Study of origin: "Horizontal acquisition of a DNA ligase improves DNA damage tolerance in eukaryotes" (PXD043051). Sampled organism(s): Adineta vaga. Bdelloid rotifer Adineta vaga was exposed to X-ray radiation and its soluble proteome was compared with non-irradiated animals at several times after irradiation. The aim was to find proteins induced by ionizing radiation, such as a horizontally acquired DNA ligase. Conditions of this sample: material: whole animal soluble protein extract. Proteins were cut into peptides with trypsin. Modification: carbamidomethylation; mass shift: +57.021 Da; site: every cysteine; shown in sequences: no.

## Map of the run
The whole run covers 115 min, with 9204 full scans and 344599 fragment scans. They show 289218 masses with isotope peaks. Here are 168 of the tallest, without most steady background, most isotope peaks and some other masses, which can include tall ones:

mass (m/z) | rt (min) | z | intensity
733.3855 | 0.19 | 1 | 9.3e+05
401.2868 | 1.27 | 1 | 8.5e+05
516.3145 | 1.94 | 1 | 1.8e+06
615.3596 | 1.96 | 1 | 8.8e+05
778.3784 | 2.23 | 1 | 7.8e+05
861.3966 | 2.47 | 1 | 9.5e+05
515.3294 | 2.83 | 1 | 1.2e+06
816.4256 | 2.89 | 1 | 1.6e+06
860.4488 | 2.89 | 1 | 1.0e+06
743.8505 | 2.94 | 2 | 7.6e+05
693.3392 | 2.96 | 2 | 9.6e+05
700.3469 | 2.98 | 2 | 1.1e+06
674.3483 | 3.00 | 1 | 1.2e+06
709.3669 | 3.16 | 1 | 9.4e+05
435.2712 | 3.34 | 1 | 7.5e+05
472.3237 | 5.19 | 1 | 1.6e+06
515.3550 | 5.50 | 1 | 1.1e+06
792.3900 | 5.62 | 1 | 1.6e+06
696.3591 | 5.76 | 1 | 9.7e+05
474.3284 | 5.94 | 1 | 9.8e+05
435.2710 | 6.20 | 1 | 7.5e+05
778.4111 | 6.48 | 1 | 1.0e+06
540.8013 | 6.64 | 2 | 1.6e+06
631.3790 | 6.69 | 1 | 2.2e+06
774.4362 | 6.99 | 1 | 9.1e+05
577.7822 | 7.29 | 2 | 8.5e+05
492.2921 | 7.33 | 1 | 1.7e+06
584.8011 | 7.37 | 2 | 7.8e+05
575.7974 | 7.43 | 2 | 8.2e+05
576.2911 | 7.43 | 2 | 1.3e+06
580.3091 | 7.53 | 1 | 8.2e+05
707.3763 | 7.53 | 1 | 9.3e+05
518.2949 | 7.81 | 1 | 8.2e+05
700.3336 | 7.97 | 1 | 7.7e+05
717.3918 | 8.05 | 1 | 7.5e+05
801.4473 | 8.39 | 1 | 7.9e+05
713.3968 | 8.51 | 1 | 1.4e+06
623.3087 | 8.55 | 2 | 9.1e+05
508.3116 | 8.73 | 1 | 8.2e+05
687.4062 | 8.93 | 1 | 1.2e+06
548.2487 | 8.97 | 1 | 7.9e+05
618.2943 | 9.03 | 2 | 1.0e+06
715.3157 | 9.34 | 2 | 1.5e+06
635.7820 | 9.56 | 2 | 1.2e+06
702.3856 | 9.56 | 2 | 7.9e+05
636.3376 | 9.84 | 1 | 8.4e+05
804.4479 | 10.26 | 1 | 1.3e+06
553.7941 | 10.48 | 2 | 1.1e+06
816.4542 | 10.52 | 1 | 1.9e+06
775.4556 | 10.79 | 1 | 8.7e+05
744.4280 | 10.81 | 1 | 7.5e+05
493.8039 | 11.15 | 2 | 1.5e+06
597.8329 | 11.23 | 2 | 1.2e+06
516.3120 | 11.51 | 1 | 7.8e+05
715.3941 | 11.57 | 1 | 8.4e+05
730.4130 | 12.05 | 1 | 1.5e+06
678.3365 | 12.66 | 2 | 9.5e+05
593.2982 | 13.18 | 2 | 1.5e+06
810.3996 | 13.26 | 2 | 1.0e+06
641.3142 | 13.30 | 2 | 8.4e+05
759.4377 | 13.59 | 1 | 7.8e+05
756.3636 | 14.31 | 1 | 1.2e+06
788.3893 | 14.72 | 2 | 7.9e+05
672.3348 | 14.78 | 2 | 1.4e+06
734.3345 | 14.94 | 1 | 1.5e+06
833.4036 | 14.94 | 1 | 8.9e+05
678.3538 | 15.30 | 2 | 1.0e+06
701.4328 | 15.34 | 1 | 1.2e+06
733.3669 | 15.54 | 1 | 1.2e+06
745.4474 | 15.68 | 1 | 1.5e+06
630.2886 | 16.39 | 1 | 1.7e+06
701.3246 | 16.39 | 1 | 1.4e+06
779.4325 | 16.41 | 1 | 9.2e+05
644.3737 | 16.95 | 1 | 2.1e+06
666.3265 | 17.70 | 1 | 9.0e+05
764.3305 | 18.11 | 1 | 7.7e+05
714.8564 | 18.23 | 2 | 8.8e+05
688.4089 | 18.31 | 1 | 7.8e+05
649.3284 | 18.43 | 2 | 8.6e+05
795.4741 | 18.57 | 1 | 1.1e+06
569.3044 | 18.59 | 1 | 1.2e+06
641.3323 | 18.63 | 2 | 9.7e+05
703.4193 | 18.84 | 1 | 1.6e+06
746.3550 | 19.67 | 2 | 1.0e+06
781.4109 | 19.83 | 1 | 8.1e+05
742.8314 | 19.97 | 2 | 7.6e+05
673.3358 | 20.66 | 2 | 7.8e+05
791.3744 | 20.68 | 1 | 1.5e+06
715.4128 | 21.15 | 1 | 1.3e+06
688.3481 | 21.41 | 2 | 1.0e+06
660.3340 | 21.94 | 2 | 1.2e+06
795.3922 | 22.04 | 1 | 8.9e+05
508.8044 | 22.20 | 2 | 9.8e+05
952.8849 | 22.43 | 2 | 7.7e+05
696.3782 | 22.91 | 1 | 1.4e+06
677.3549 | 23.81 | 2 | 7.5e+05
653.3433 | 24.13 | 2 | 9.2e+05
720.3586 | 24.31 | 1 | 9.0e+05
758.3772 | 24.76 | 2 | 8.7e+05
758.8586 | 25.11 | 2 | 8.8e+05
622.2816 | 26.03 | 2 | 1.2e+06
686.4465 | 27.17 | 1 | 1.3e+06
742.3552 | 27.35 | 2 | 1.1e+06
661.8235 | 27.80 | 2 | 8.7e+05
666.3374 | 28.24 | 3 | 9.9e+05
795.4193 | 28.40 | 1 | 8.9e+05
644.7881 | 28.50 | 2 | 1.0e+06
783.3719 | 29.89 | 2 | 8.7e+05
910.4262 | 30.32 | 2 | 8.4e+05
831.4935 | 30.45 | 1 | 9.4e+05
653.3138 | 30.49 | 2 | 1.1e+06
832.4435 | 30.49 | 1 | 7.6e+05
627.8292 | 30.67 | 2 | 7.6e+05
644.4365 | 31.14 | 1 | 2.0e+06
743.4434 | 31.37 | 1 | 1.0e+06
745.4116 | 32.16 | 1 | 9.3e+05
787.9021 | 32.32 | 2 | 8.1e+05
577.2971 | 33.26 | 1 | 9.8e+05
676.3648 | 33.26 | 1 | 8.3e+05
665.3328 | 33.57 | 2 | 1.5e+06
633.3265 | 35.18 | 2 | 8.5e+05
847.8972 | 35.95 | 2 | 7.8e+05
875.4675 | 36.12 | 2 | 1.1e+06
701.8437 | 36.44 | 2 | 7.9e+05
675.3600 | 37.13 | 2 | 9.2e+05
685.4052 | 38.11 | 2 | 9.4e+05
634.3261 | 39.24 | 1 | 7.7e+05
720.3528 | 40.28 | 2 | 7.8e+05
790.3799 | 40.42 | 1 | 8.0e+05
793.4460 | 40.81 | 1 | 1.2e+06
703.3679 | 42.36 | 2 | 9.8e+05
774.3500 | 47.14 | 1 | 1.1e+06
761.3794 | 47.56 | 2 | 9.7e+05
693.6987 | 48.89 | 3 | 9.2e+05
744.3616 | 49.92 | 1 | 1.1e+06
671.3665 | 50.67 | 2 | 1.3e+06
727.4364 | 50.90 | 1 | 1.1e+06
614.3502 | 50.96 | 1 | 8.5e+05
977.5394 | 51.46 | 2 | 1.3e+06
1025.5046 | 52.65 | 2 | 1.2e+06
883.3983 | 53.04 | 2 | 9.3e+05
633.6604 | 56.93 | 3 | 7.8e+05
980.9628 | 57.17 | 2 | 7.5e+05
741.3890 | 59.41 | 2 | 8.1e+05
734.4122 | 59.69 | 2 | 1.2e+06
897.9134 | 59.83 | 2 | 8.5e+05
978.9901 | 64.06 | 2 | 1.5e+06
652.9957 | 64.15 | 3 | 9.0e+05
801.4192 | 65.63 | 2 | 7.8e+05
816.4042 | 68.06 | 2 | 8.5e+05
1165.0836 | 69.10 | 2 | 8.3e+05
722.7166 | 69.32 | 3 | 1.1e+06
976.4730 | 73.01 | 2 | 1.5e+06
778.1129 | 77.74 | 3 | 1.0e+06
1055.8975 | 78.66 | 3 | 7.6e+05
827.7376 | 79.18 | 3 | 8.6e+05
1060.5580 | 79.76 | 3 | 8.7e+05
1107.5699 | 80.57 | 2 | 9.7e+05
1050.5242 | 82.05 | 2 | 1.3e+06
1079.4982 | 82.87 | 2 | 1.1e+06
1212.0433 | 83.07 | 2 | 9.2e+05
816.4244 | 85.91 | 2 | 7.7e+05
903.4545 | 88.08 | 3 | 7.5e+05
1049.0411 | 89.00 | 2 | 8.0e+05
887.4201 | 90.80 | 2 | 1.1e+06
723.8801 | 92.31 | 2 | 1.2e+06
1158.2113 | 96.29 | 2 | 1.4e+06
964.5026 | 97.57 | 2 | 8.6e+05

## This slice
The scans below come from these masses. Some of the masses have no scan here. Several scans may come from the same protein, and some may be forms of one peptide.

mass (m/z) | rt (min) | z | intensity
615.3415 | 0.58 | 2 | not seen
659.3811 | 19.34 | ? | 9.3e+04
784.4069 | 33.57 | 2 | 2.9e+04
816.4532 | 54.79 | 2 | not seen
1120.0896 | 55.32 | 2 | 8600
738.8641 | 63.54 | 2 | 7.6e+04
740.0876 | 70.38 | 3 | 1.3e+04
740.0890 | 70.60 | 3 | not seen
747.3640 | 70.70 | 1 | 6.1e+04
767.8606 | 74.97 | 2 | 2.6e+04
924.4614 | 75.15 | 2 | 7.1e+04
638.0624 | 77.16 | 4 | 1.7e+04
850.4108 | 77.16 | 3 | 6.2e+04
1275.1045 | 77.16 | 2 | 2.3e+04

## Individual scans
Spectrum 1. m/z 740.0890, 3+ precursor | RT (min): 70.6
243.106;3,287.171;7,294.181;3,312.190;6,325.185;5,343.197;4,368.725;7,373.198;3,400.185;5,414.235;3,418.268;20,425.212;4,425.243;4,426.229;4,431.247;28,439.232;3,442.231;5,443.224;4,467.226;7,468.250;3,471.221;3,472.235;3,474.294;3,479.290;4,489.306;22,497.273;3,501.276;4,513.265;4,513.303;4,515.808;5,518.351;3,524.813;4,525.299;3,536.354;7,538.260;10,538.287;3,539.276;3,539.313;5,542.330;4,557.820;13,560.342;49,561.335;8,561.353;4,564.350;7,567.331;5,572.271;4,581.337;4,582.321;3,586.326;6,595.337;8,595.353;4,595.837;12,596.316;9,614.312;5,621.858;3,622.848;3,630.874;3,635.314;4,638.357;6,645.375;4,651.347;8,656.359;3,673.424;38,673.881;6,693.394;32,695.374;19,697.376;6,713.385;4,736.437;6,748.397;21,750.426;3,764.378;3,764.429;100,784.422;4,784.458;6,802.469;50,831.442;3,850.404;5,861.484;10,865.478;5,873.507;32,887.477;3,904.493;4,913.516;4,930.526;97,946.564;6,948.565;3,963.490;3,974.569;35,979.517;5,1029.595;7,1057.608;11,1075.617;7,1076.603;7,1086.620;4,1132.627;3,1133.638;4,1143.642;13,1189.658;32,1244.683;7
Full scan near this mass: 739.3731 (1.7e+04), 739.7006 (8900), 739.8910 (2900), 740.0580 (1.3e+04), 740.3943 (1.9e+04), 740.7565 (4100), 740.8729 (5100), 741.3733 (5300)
Sequence: unassigned

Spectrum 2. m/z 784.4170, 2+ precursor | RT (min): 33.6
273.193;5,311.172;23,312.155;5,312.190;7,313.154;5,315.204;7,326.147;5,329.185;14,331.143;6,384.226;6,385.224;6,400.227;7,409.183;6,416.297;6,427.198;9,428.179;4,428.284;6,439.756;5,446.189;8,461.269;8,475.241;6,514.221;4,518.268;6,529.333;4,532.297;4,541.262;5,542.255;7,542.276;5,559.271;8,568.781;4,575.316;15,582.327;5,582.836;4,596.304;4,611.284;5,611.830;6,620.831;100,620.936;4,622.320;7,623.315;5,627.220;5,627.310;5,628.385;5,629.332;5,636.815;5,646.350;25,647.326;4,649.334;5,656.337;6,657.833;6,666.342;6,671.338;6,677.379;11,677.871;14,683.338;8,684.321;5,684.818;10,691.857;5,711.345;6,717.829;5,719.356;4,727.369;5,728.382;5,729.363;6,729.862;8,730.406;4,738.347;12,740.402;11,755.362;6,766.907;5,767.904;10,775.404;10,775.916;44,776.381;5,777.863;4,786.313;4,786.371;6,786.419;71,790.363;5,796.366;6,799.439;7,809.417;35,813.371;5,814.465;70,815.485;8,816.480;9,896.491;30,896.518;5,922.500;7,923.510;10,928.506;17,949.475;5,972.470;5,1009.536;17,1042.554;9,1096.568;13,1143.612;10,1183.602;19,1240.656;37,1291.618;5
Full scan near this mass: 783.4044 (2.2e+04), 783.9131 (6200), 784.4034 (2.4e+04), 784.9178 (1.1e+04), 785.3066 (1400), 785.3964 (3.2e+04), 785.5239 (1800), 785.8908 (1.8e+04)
Sequence: unknown

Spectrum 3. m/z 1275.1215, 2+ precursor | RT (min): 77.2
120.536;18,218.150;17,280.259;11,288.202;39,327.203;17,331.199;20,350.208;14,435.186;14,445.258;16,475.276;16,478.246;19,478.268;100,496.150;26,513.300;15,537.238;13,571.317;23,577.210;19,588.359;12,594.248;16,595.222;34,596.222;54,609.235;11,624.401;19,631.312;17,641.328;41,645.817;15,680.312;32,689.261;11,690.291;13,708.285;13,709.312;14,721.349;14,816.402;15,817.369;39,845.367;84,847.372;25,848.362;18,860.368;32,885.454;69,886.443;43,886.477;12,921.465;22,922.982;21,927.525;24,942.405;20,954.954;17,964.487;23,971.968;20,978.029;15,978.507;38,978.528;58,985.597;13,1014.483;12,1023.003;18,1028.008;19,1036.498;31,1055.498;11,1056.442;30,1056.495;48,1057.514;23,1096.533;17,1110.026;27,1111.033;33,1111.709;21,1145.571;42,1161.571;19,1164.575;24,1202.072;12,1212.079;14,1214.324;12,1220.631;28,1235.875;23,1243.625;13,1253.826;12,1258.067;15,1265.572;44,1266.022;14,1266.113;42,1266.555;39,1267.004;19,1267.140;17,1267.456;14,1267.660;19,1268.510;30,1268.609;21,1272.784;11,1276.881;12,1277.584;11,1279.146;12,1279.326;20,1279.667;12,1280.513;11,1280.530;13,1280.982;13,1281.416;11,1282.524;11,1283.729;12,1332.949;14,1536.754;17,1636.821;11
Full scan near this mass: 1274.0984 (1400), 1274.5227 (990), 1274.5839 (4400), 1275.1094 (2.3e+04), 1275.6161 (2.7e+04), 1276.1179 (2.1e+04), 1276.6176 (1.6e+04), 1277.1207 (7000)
Sequence: VCGYDIHPIPHVFEPFYFPSK (near certain, 99%)
Protein: 2-oxoisovalerate dehydrogenase subunit beta, mitochondrial (XAT740_LOCUS41270, A0A815VCB8, Adineta ricciae)
Fragment matches:
478.268,y(4)+
845.367,b(7)+
885.454,y(7)+
1145.571,y(19)++
1266.113,precursor-H2O++
641.328,y(5)+
817.369,a(7)+
595.222,b(5)+
1036.498,b(17)++
1110.026,b(18)++
496.150,internal CGYD
921.465,y(15)++
942.405,b(8)+
331.199,y(3)+
577.210,b(5)-H2O+
1161.571,y(9)+
954.954,b(16)++
445.258,internal HPIP
978.029,y(16)++
537.238,internal EPFY
690.291,b(6)-H2O+
1243.625,y(10)-NH3+
1202.072,b(20)++
1014.483,y(8)+
1055.498,b(9)+

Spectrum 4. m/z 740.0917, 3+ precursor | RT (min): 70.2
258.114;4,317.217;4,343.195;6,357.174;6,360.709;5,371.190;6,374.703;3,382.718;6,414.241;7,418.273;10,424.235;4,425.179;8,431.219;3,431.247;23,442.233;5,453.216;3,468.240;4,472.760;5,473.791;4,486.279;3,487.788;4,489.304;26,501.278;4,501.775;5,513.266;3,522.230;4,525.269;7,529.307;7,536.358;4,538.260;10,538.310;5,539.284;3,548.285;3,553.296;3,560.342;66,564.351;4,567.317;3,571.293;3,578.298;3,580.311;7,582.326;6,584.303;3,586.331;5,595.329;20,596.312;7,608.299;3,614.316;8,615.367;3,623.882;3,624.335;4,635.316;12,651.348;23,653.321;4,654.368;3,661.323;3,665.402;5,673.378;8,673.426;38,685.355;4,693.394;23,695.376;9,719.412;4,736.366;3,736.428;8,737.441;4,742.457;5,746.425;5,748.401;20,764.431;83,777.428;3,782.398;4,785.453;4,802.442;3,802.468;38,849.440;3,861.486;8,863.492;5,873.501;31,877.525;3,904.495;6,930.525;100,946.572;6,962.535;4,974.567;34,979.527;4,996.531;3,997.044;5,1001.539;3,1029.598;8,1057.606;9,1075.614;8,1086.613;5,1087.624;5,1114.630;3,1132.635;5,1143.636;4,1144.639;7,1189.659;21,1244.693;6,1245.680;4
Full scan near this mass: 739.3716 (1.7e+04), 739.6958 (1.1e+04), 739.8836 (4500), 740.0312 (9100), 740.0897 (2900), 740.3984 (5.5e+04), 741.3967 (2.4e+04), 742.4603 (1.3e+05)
Sequence: no peptide assigned

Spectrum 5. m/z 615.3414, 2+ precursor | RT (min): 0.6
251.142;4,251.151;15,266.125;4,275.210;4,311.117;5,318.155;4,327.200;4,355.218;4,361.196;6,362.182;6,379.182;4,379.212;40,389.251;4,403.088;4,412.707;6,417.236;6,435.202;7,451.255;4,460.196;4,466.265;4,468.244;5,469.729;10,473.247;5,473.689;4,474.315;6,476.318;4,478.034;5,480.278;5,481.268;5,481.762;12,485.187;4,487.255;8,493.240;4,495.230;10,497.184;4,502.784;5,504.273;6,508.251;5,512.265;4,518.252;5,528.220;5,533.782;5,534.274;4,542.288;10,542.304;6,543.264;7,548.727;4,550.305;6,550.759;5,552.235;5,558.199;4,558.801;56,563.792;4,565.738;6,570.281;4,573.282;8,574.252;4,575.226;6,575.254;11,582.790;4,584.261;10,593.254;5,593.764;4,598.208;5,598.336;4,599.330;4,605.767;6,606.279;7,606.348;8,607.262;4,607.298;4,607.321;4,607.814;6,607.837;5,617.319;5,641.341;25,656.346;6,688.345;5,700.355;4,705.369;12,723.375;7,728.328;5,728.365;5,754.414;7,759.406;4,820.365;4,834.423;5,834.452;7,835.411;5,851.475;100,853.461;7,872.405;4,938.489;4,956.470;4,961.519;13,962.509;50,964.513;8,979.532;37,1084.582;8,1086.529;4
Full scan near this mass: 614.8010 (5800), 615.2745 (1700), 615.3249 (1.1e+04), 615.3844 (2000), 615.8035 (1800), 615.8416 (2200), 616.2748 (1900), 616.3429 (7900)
Sequence: IYTPLHDNKK at M+1 (very likely, 90%)
Protein: Uncharacterized protein (EDS130_LOCUS5065, A0A813YBS5, Adineta ricciae)
Fragment matches:
851.475,y(7)+
641.341,y(5)+
705.369,internal PLHDNK
495.230,internal HDNK
487.255,y(4)-NH3+
754.414,y(6)+
834.452,y(7)-NH3+
504.273,y(4)+
417.236,y(7)-H2O++
468.244,y(8)-NH3++
389.251,y(3)+
275.210,y(2)+

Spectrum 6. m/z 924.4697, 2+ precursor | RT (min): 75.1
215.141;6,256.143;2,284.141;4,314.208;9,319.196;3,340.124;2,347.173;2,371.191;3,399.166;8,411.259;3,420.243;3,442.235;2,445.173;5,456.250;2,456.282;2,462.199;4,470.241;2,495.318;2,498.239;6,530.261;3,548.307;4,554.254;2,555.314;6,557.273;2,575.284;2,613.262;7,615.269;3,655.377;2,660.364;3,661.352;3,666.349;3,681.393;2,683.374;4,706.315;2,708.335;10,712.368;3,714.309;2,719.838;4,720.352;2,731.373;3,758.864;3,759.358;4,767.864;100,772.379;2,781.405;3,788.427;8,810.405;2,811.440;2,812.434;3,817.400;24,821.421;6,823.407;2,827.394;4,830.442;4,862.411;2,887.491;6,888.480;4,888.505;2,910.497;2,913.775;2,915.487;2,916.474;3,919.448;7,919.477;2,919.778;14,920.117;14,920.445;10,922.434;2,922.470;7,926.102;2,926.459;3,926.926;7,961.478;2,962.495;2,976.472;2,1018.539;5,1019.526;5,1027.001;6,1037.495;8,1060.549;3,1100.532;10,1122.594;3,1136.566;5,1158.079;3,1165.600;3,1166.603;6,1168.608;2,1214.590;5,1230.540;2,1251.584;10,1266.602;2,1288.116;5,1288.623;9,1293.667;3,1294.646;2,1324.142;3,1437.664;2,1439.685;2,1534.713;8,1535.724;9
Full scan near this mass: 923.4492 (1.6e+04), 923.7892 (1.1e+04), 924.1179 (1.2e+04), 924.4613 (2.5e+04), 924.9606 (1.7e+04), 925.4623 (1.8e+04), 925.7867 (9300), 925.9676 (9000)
Sequence: TIVPWDVDTICQSVSK (near certain, 99%)
Protein: 2-oxoisovalerate dehydrogenase subunit beta, mitochondrial (XAT740_LOCUS41270, A0A815VCB8, Adineta ricciae)
Fragment matches:
767.864,y(13)++
817.400,y(14)++
708.335,y(6)+
1251.584,y(11)+
314.208,b(3)+
1535.724,y(13)+ iso1
1037.495,y(9)+
1534.713,y(13)+
399.166,internal PWD
613.262,internal PWDVD
922.470,y(8)+
821.421,y(7)+
215.141,b(2)+
498.239,internal VPWD
1136.566,y(10)+
284.141,internal PW
759.358,y(13)-NH3++
548.307,y(5)+
758.864,y(13)-H2O++
926.459,b(8)+
420.243,y(4)+
411.259,b(4)+
712.368,b(6)+
1122.594,b(10)-H2O+
714.309,internal PWDVDT
256.143,internal PW-CO
1437.664,y(12)+
811.440,b(7)+
Likely co-fragmented peptide: VVGDLAQFMVQNNLTAK [z=2] - y(3)+ 319.196, b(4)+ 371.191, b(6)+ 555.314, y(6)+ 660.364, b(7)+ 683.374, y(7)+ 788.427, b(8)+ 830.442, y(8)+ 887.491, b(9)+ 961.478, y(9)+ 1018.539, b(10)+ 1060.549, y(10)+ 1165.600, y(11)+ 1293.667

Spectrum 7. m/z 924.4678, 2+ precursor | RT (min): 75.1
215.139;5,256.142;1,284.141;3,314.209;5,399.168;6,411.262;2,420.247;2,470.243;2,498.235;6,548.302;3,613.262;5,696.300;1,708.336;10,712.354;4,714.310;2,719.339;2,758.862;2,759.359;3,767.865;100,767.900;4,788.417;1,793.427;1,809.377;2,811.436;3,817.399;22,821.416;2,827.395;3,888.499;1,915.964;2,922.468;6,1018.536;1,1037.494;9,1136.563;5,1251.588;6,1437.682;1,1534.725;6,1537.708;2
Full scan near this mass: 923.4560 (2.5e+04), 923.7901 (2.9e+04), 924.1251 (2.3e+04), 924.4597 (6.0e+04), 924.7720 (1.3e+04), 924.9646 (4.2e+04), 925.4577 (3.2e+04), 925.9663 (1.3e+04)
Same precursor as scan 6 and at about the same time. Shared peaks include that scan's y(8)+, y(9)+, y(10)+, y(11)+, y(12)+, y(13)+, y(13)++ and y(14)++.
Sequence: TIVPWDVDTICQSVSK (near certain, 99%)
Protein: 2-oxoisovalerate dehydrogenase subunit beta, mitochondrial (XAT740_LOCUS41270, A0A815VCB8, Adineta ricciae)
Fragment matches:
767.865,y(13)++
817.399,y(14)++
708.336,y(6)+
1037.494,y(9)+
922.468,y(8)+
498.235,internal VPWD
399.168,internal PWD
1251.588,y(11)+
1534.725,y(13)+
1136.563,y(10)+
215.139,b(2)+
613.262,internal PWDVD
314.209,b(3)+
811.436,b(7)+
284.141,internal PW
548.302,y(5)+
759.359,y(13)-NH3++
821.416,y(7)+
758.862,y(13)-H2O++
411.262,b(4)+
714.310,internal PWDVDT
719.339,y(12)++
420.247,y(4)+
1437.682,y(12)+
793.427,b(7)-H2O+

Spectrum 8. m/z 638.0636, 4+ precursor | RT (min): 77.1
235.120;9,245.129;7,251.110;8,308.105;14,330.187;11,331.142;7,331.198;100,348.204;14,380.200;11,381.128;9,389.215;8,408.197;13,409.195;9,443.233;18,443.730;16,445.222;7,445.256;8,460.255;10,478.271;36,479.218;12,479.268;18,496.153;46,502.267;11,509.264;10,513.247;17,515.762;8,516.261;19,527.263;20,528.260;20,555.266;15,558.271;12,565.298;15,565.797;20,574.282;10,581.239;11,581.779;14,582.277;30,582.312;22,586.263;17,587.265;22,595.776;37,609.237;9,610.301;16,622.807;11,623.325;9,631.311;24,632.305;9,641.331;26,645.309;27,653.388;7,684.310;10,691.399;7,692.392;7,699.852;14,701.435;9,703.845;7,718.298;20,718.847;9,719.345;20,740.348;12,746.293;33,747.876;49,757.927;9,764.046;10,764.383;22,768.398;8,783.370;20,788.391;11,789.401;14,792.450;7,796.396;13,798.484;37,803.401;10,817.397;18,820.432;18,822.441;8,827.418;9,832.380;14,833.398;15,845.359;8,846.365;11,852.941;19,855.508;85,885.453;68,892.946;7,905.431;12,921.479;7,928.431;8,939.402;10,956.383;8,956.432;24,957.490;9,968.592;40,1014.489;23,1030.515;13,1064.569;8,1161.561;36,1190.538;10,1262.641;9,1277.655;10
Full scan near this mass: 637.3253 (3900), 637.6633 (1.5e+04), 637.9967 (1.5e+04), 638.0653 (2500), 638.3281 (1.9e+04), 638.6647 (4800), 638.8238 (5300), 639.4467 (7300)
Same neutral mass as scan 3, at another charge and at about the same time. The peaks in common include scan 3's b(7)+, y(3)+, y(4)+, y(5)+, y(7)+, y(8)+, y(9)+ and y(15)++.
Sequence: VCGYDIHPIPHVFEPFYFPSK (near certain, 99%)
Protein: 2-oxoisovalerate dehydrogenase subunit beta, mitochondrial (XAT740_LOCUS41270, A0A815VCB8, Adineta ricciae)
Fragment matches:
331.198,y(3)+
885.453,y(7)+
747.876,y(12)++
496.153,internal CGYD
478.271,y(4)+
1161.561,y(9)+
645.309,b(11)++
641.331,y(5)+
1014.489,y(8)+
764.383,y(19)+++ iso1
528.260,b(9)++
852.941,y(14)++
443.233,y(7)++
817.397,y(20)+++
513.247,internal HVFE
610.301,internal PHVFE
348.204,internal IHP
740.348,b(18)+++
788.391,y(6)+
764.046,y(19)+++
460.255,y(4)-H2O+
623.325,y(5)-H2O+
845.359,b(7)+
445.256,internal HPIP
921.479,y(15)++

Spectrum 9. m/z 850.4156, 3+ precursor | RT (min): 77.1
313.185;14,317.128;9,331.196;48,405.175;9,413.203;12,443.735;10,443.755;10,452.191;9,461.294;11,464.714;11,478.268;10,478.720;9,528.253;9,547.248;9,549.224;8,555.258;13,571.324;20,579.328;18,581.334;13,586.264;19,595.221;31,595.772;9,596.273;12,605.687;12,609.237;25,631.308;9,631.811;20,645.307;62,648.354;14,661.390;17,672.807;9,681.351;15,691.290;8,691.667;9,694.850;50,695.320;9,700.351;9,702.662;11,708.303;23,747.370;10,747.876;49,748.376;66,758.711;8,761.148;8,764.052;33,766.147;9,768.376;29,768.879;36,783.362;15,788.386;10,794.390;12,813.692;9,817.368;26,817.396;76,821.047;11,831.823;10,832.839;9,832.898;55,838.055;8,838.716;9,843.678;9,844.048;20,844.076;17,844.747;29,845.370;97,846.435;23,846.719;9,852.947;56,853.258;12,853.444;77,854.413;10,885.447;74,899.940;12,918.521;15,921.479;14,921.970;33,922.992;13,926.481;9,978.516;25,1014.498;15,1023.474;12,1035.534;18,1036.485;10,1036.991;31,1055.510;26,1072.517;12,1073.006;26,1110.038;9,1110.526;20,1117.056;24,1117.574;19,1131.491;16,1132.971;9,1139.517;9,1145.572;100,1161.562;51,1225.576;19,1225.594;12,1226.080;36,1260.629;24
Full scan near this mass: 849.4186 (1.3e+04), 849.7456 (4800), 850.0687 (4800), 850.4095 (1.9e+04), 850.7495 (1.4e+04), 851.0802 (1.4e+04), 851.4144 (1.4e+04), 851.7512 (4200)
Same neutral mass as scan 8, at another charge and at about the same time. Recurring here: scan 8's y(7)+, y(8)+, y(9)+, y(12)++, y(14)++, y(15)++, y(19)+++ and y(20)+++.
Sequence: VCGYDIHPIPHVFEPFYFPSK (near certain, 99%)
Protein: 2-oxoisovalerate dehydrogenase subunit beta, mitochondrial (XAT740_LOCUS41270, A0A815VCB8, Adineta ricciae)
Fragment matches:
1145.572,y(19)++
845.370,b(7)+
853.444,y(14)++ iso1
817.396,y(20)+++
885.447,y(7)+
748.376,y(12)++ iso1
645.307,b(11)++
852.947,y(14)++
832.898,b(14)++
1161.562,y(9)+
694.850,b(12)++
747.876,y(12)++
331.196,y(3)+
768.879,b(13)++ iso1
764.052,y(19)+++
595.221,b(5)+
768.376,b(13)++
844.747,precursor-NH3+++
817.368,a(7)+
1055.510,b(9)+
1117.056,y(18)++
1260.629,y(10)+
708.303,b(6)+
1035.534,y(17)++
1014.498,y(8)+
313.185,y(3)-H2O+
921.479,y(15)++
555.258,internal PFYF
1225.594,y(20)++
478.268,y(4)+
1036.485,b(17)++
788.386,y(6)+
317.128,b(3)+
1110.038,b(18)++
528.253,b(9)++

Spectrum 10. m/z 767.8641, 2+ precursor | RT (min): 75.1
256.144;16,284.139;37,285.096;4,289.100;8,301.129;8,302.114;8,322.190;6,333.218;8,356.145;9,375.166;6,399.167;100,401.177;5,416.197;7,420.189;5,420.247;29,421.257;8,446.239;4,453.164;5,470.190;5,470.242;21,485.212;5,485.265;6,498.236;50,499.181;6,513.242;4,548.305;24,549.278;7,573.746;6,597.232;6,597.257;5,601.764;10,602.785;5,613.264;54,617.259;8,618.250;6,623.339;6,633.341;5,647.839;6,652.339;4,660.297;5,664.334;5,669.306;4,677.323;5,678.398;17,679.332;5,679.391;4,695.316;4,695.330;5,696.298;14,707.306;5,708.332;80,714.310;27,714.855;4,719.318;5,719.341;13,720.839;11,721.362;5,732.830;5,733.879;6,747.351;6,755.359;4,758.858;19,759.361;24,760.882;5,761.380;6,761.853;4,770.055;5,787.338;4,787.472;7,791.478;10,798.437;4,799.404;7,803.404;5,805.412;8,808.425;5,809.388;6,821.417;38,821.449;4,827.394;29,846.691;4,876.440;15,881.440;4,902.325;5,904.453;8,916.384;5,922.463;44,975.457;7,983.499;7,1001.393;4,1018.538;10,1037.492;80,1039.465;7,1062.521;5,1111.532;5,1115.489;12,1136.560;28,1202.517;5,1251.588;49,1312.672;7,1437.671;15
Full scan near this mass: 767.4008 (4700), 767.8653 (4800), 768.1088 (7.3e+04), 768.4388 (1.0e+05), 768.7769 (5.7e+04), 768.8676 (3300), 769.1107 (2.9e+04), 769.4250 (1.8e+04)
Compared with scan 7, the neutral mass is about 313.21 Da lighter. Shared peaks include scan 7's y(6)+, y(7)+, y(8)+, y(9)+, y(10)+, y(11)+, y(12)+ and y(12)++. Moved by the same mass: scan 7's b(7)+ to 498.236 (b(4)+ here).
Sequence: PWDVDTICQSVSK (near certain, 99%)
Protein: 2-oxoisovalerate dehydrogenase subunit beta, mitochondrial (XAT740_LOCUS41270, A0A815VCB8, Adineta ricciae)
Fragment matches:
399.167,b(3)+
1037.492,y(9)+
708.332,y(6)+
613.264,b(5)+
498.236,b(4)+
1251.588,y(11)+
922.463,y(8)+
821.417,y(7)+
284.139,b(2)+
827.394,b(7)+
420.247,y(4)+
1136.560,y(10)+
714.310,b(6)+
548.305,y(5)+
759.361,precursor-NH3++
470.242,a(4)+
758.858,precursor-H2O++
256.144,a(2)+
1437.671,y(12)+
696.298,b(6)-H2O+
719.341,y(12)++
1115.489,b(9)+
333.218,y(3)+
302.114,internal WD
904.453,y(8)-H2O+
289.100,internal CQ
799.404,a(7)+
809.388,b(7)-H2O+
1202.517,b(10)+
803.404,y(7)-H2O+

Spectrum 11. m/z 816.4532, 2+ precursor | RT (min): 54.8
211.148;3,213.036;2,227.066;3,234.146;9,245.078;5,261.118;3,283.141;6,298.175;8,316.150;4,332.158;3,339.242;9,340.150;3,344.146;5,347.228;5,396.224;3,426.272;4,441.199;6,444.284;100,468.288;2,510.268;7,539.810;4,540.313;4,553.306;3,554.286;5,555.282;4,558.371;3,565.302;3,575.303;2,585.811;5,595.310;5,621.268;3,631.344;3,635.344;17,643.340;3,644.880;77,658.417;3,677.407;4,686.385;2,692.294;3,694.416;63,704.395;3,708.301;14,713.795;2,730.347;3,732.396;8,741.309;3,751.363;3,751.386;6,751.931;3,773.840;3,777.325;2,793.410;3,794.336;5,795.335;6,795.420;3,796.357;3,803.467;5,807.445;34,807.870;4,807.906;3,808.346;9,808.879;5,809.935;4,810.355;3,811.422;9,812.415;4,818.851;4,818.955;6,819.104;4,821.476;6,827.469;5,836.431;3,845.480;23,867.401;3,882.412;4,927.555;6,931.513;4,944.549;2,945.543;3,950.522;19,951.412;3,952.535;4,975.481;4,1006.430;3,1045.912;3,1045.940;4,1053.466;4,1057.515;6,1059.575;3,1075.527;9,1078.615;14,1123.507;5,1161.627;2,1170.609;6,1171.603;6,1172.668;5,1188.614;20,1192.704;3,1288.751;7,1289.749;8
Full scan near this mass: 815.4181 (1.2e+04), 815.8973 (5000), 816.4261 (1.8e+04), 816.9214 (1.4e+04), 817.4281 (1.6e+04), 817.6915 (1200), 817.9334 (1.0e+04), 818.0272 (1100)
Sequence: EDVPIKEYTIPLSK (near certain, 99%)
Protein: 2-oxoisovalerate dehydrogenase subunit beta, mitochondrial (XAT740_LOCUS41270, A0A815VCB8, Adineta ricciae)
Fragment matches:
444.284,y(4)+
644.880,y(11)++
694.416,y(12)++
807.445,precursor-H2O++
1188.614,b(10)+
950.522,y(8)+
1078.615,y(9)+
1075.527,b(9)+
811.422,b(7)+
234.146,y(2)+
339.242,internal PIK
732.396,internal PIKEYT
298.175,internal PLS
1289.749,y(11)+ iso1
1288.751,y(11)+
1171.603,b(10)-NH3+
1170.609,b(10)-H2O+
1057.515,b(9)-H2O+
821.476,y(7)+
441.199,b(4)+
344.146,b(3)+
554.286,b(5)+
347.228,y(3)+
585.811,b(10)-H2O++
245.078,b(2)+
803.467,y(7)-H2O+
316.150,a(3)+
426.272,y(4)-H2O+
540.313,y(9)++ iso1
539.810,y(9)++
658.417,y(6)+
643.340,b(11)++
751.931,y(13)++
793.410,b(7)-H2O+
631.344,internal PIKEY
227.066,b(2)-H2O+

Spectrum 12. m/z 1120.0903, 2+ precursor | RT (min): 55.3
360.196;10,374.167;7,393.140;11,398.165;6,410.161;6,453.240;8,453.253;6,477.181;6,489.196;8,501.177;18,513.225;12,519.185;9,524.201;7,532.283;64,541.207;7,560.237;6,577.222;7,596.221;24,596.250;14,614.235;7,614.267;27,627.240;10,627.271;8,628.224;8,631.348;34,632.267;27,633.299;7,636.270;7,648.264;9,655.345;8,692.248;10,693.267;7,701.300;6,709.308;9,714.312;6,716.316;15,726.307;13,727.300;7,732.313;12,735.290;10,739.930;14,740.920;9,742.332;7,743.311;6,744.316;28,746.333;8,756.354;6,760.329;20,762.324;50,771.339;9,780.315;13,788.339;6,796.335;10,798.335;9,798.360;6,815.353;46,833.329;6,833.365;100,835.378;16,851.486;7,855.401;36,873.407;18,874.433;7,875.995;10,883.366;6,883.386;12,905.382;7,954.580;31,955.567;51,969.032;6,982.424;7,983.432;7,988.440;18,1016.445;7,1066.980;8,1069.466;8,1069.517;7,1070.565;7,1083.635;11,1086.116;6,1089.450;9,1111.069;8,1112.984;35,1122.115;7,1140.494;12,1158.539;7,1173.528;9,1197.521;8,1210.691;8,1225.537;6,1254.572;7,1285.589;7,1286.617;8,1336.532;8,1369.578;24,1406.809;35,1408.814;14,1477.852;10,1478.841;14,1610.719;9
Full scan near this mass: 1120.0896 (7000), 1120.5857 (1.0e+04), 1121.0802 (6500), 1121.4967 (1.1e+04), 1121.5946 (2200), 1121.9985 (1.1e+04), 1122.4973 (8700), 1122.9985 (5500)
Sequence: TSNADSSVAPVQQPLLVTANAR (very likely, 90%)
Protein: Uncharacterized protein (EDS130_LOCUS5065, A0A813YBS5, Adineta ricciae)
Fragment matches:
833.365,b(9)+
532.283,y(5)+
762.324,b(8)+
815.353,b(9)-H2O+
1406.809,y(13)+
631.348,y(6)+
954.580,y(9)+
744.316,b(8)-H2O+
875.995,y(17)++
1477.852,y(14)+
360.196,y(3)+
489.196,b(5)+
1210.691,y(11)+
1111.069,precursor-H2O++
374.167,b(4)+
1285.589,b(13)+
969.032,y(19)++

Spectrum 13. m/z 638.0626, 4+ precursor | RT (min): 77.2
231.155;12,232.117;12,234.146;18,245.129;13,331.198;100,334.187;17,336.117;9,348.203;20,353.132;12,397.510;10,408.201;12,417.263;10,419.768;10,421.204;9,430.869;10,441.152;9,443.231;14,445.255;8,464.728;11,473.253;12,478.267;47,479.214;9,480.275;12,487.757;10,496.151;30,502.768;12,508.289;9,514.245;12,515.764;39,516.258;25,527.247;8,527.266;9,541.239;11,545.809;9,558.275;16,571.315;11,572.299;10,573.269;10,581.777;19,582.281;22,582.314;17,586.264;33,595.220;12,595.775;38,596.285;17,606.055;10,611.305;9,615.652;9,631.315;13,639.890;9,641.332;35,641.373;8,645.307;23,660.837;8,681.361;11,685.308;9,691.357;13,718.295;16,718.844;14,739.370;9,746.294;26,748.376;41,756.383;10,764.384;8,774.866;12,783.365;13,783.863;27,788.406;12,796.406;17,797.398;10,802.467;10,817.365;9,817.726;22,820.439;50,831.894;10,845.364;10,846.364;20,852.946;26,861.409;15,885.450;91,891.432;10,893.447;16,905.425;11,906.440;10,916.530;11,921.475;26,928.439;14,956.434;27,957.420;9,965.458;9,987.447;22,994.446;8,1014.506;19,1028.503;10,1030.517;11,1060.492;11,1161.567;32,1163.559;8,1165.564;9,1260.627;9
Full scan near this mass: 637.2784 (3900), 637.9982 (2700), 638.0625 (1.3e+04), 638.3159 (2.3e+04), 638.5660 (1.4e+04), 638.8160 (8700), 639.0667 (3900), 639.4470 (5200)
Same neutral mass as scan 9, at another charge and at about the same time. The peaks in common include scan 9's y(3)+, y(4)+, y(7)+, y(8)+, y(9)+, y(10)+, y(14)++ and y(15)++.
Sequence: VCGYDIHPIPHVFEPFYFPSK (near certain, 99%)
Protein: 2-oxoisovalerate dehydrogenase subunit beta, mitochondrial (XAT740_LOCUS41270, A0A815VCB8, Adineta ricciae)
Fragment matches:
331.198,y(3)+
885.450,y(7)+
478.267,y(4)+
641.332,y(5)+
1161.567,y(9)+
496.151,internal CGYD
852.946,y(14)++
921.475,y(15)++
645.307,b(11)++
348.203,internal IHP
1014.506,y(8)+
234.146,y(2)+
334.187,internal PHV
443.231,y(7)++
595.220,b(5)+
788.406,y(6)+
845.364,b(7)+
817.365,a(7)+
739.370,y(12)-NH3++
1260.627,y(10)+
445.255,internal HPIP

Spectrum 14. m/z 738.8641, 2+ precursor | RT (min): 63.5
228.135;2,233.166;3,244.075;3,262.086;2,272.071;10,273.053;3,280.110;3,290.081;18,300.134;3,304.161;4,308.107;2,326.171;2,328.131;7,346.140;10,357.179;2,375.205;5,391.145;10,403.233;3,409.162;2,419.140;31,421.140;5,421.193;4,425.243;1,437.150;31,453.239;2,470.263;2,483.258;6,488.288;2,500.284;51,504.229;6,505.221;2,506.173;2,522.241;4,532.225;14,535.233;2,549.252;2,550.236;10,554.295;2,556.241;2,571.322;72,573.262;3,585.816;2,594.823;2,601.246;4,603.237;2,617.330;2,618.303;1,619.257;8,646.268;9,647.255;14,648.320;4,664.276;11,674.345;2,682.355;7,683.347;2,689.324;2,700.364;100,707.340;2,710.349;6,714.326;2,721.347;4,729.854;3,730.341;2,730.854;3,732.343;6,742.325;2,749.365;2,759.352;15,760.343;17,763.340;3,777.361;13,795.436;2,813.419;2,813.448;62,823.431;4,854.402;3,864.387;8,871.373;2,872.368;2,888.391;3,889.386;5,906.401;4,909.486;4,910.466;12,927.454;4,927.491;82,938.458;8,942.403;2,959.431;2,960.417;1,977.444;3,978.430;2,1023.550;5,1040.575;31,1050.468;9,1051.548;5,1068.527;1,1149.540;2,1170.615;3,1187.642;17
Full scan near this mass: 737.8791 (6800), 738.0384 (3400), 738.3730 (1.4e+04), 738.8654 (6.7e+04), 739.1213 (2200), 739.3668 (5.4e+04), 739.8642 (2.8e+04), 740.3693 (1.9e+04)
Sequence: ECFLNLEAPVER (near certain, 99%)
Protein: 2-oxoisovalerate dehydrogenase subunit beta, mitochondrial (XAT740_LOCUS41270, A0A815VCB8, Adineta ricciae)
Fragment matches:
700.364,y(6)+
927.491,y(8)+
571.322,y(5)+
813.448,y(7)+
500.284,y(4)+
419.140,b(3)-H2O+
437.150,b(3)+
1040.575,y(9)+
290.081,b(2)+
1187.642,y(10)+
759.352,b(6)-H2O+
647.255,b(5)-NH3+
532.225,b(4)-H2O+
777.361,b(6)+
910.466,y(8)-NH3+
664.276,b(5)+
550.236,b(4)+
272.071,b(2)-H2O+
646.268,b(5)-H2O+
682.355,y(6)-H2O+
483.258,y(4)-NH3+
889.386,b(7)-NH3+
375.205,internal FLN
1023.550,y(9)-NH3+
522.241,a(4)+
909.486,y(8)-H2O+
906.401,b(7)+
304.161,y(2)+
421.193,internal CFL
403.233,y(3)+
888.391,b(7)-H2O+
1170.615,y(10)-NH3+
977.444,b(8)+
729.854,precursor-H2O++
280.110,internal CF-CO
357.179,internal NLE
535.233,internal CFLN
749.365,a(6)+
795.436,y(7)-H2O+
488.288,internal FLNL
326.171,internal PVE
554.295,y(5)-NH3+
262.086,a(2)+
228.135,internal LN
308.107,internal CF
674.345,y(11)++
585.816,y(10)-NH3++
959.431,b(8)-H2O+
470.263,internal LNLE
960.417,b(8)-NH3+

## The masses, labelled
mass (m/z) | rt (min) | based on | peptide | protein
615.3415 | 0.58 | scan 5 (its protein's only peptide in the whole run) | IYTPLHDNKK at M+1 | Uncharacterized protein (A0A813YBS5) (rests on one peptide)
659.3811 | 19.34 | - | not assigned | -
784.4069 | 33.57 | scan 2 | not assigned | -
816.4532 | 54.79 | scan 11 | EDVPIKEYTIPLSK | 2-oxoisovalerate dehydrogenase subunit beta, mitochondrial (A0A815VCB8)
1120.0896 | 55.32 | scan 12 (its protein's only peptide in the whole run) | TSNADSSVAPVQQPLLVTANAR | Uncharacterized protein (A0A813YBS5) (rests on one peptide)
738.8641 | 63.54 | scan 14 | ECFLNLEAPVER | 2-oxoisovalerate dehydrogenase subunit beta, mitochondrial (A0A815VCB8)
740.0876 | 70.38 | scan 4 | not assigned | -
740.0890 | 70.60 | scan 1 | not assigned | -
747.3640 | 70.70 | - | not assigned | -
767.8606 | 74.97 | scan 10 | PWDVDTICQSVSK | 2-oxoisovalerate dehydrogenase subunit beta, mitochondrial (A0A815VCB8)
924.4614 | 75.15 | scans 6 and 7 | TIVPWDVDTICQSVSK | 2-oxoisovalerate dehydrogenase subunit beta, mitochondrial (A0A815VCB8)
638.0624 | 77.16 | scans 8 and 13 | VCGYDIHPIPHVFEPFYFPSK | 2-oxoisovalerate dehydrogenase subunit beta, mitochondrial (A0A815VCB8)
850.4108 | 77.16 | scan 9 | VCGYDIHPIPHVFEPFYFPSK | 2-oxoisovalerate dehydrogenase subunit beta, mitochondrial (A0A815VCB8)
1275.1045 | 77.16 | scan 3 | VCGYDIHPIPHVFEPFYFPSK | 2-oxoisovalerate dehydrogenase subunit beta, mitochondrial (A0A815VCB8)

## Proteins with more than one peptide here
- Scans 3, 6, 7, 8, 9, 10, 11, 13 and 14: 5 peptides of 2-oxoisovalerate dehydrogenase subunit beta, mitochondrial (XAT740_LOCUS41270, A0A815VCB8, Adineta ricciae). These scans cover residues 722-735, 778-793 and 820-852 of its 865 residues.
- Scans 5 and 12: 2 peptides of Uncharacterized protein (EDS130_LOCUS5065, A0A813YBS5, Adineta ricciae). These scans cover residues 164-185 and 434-443 of its 566 residues.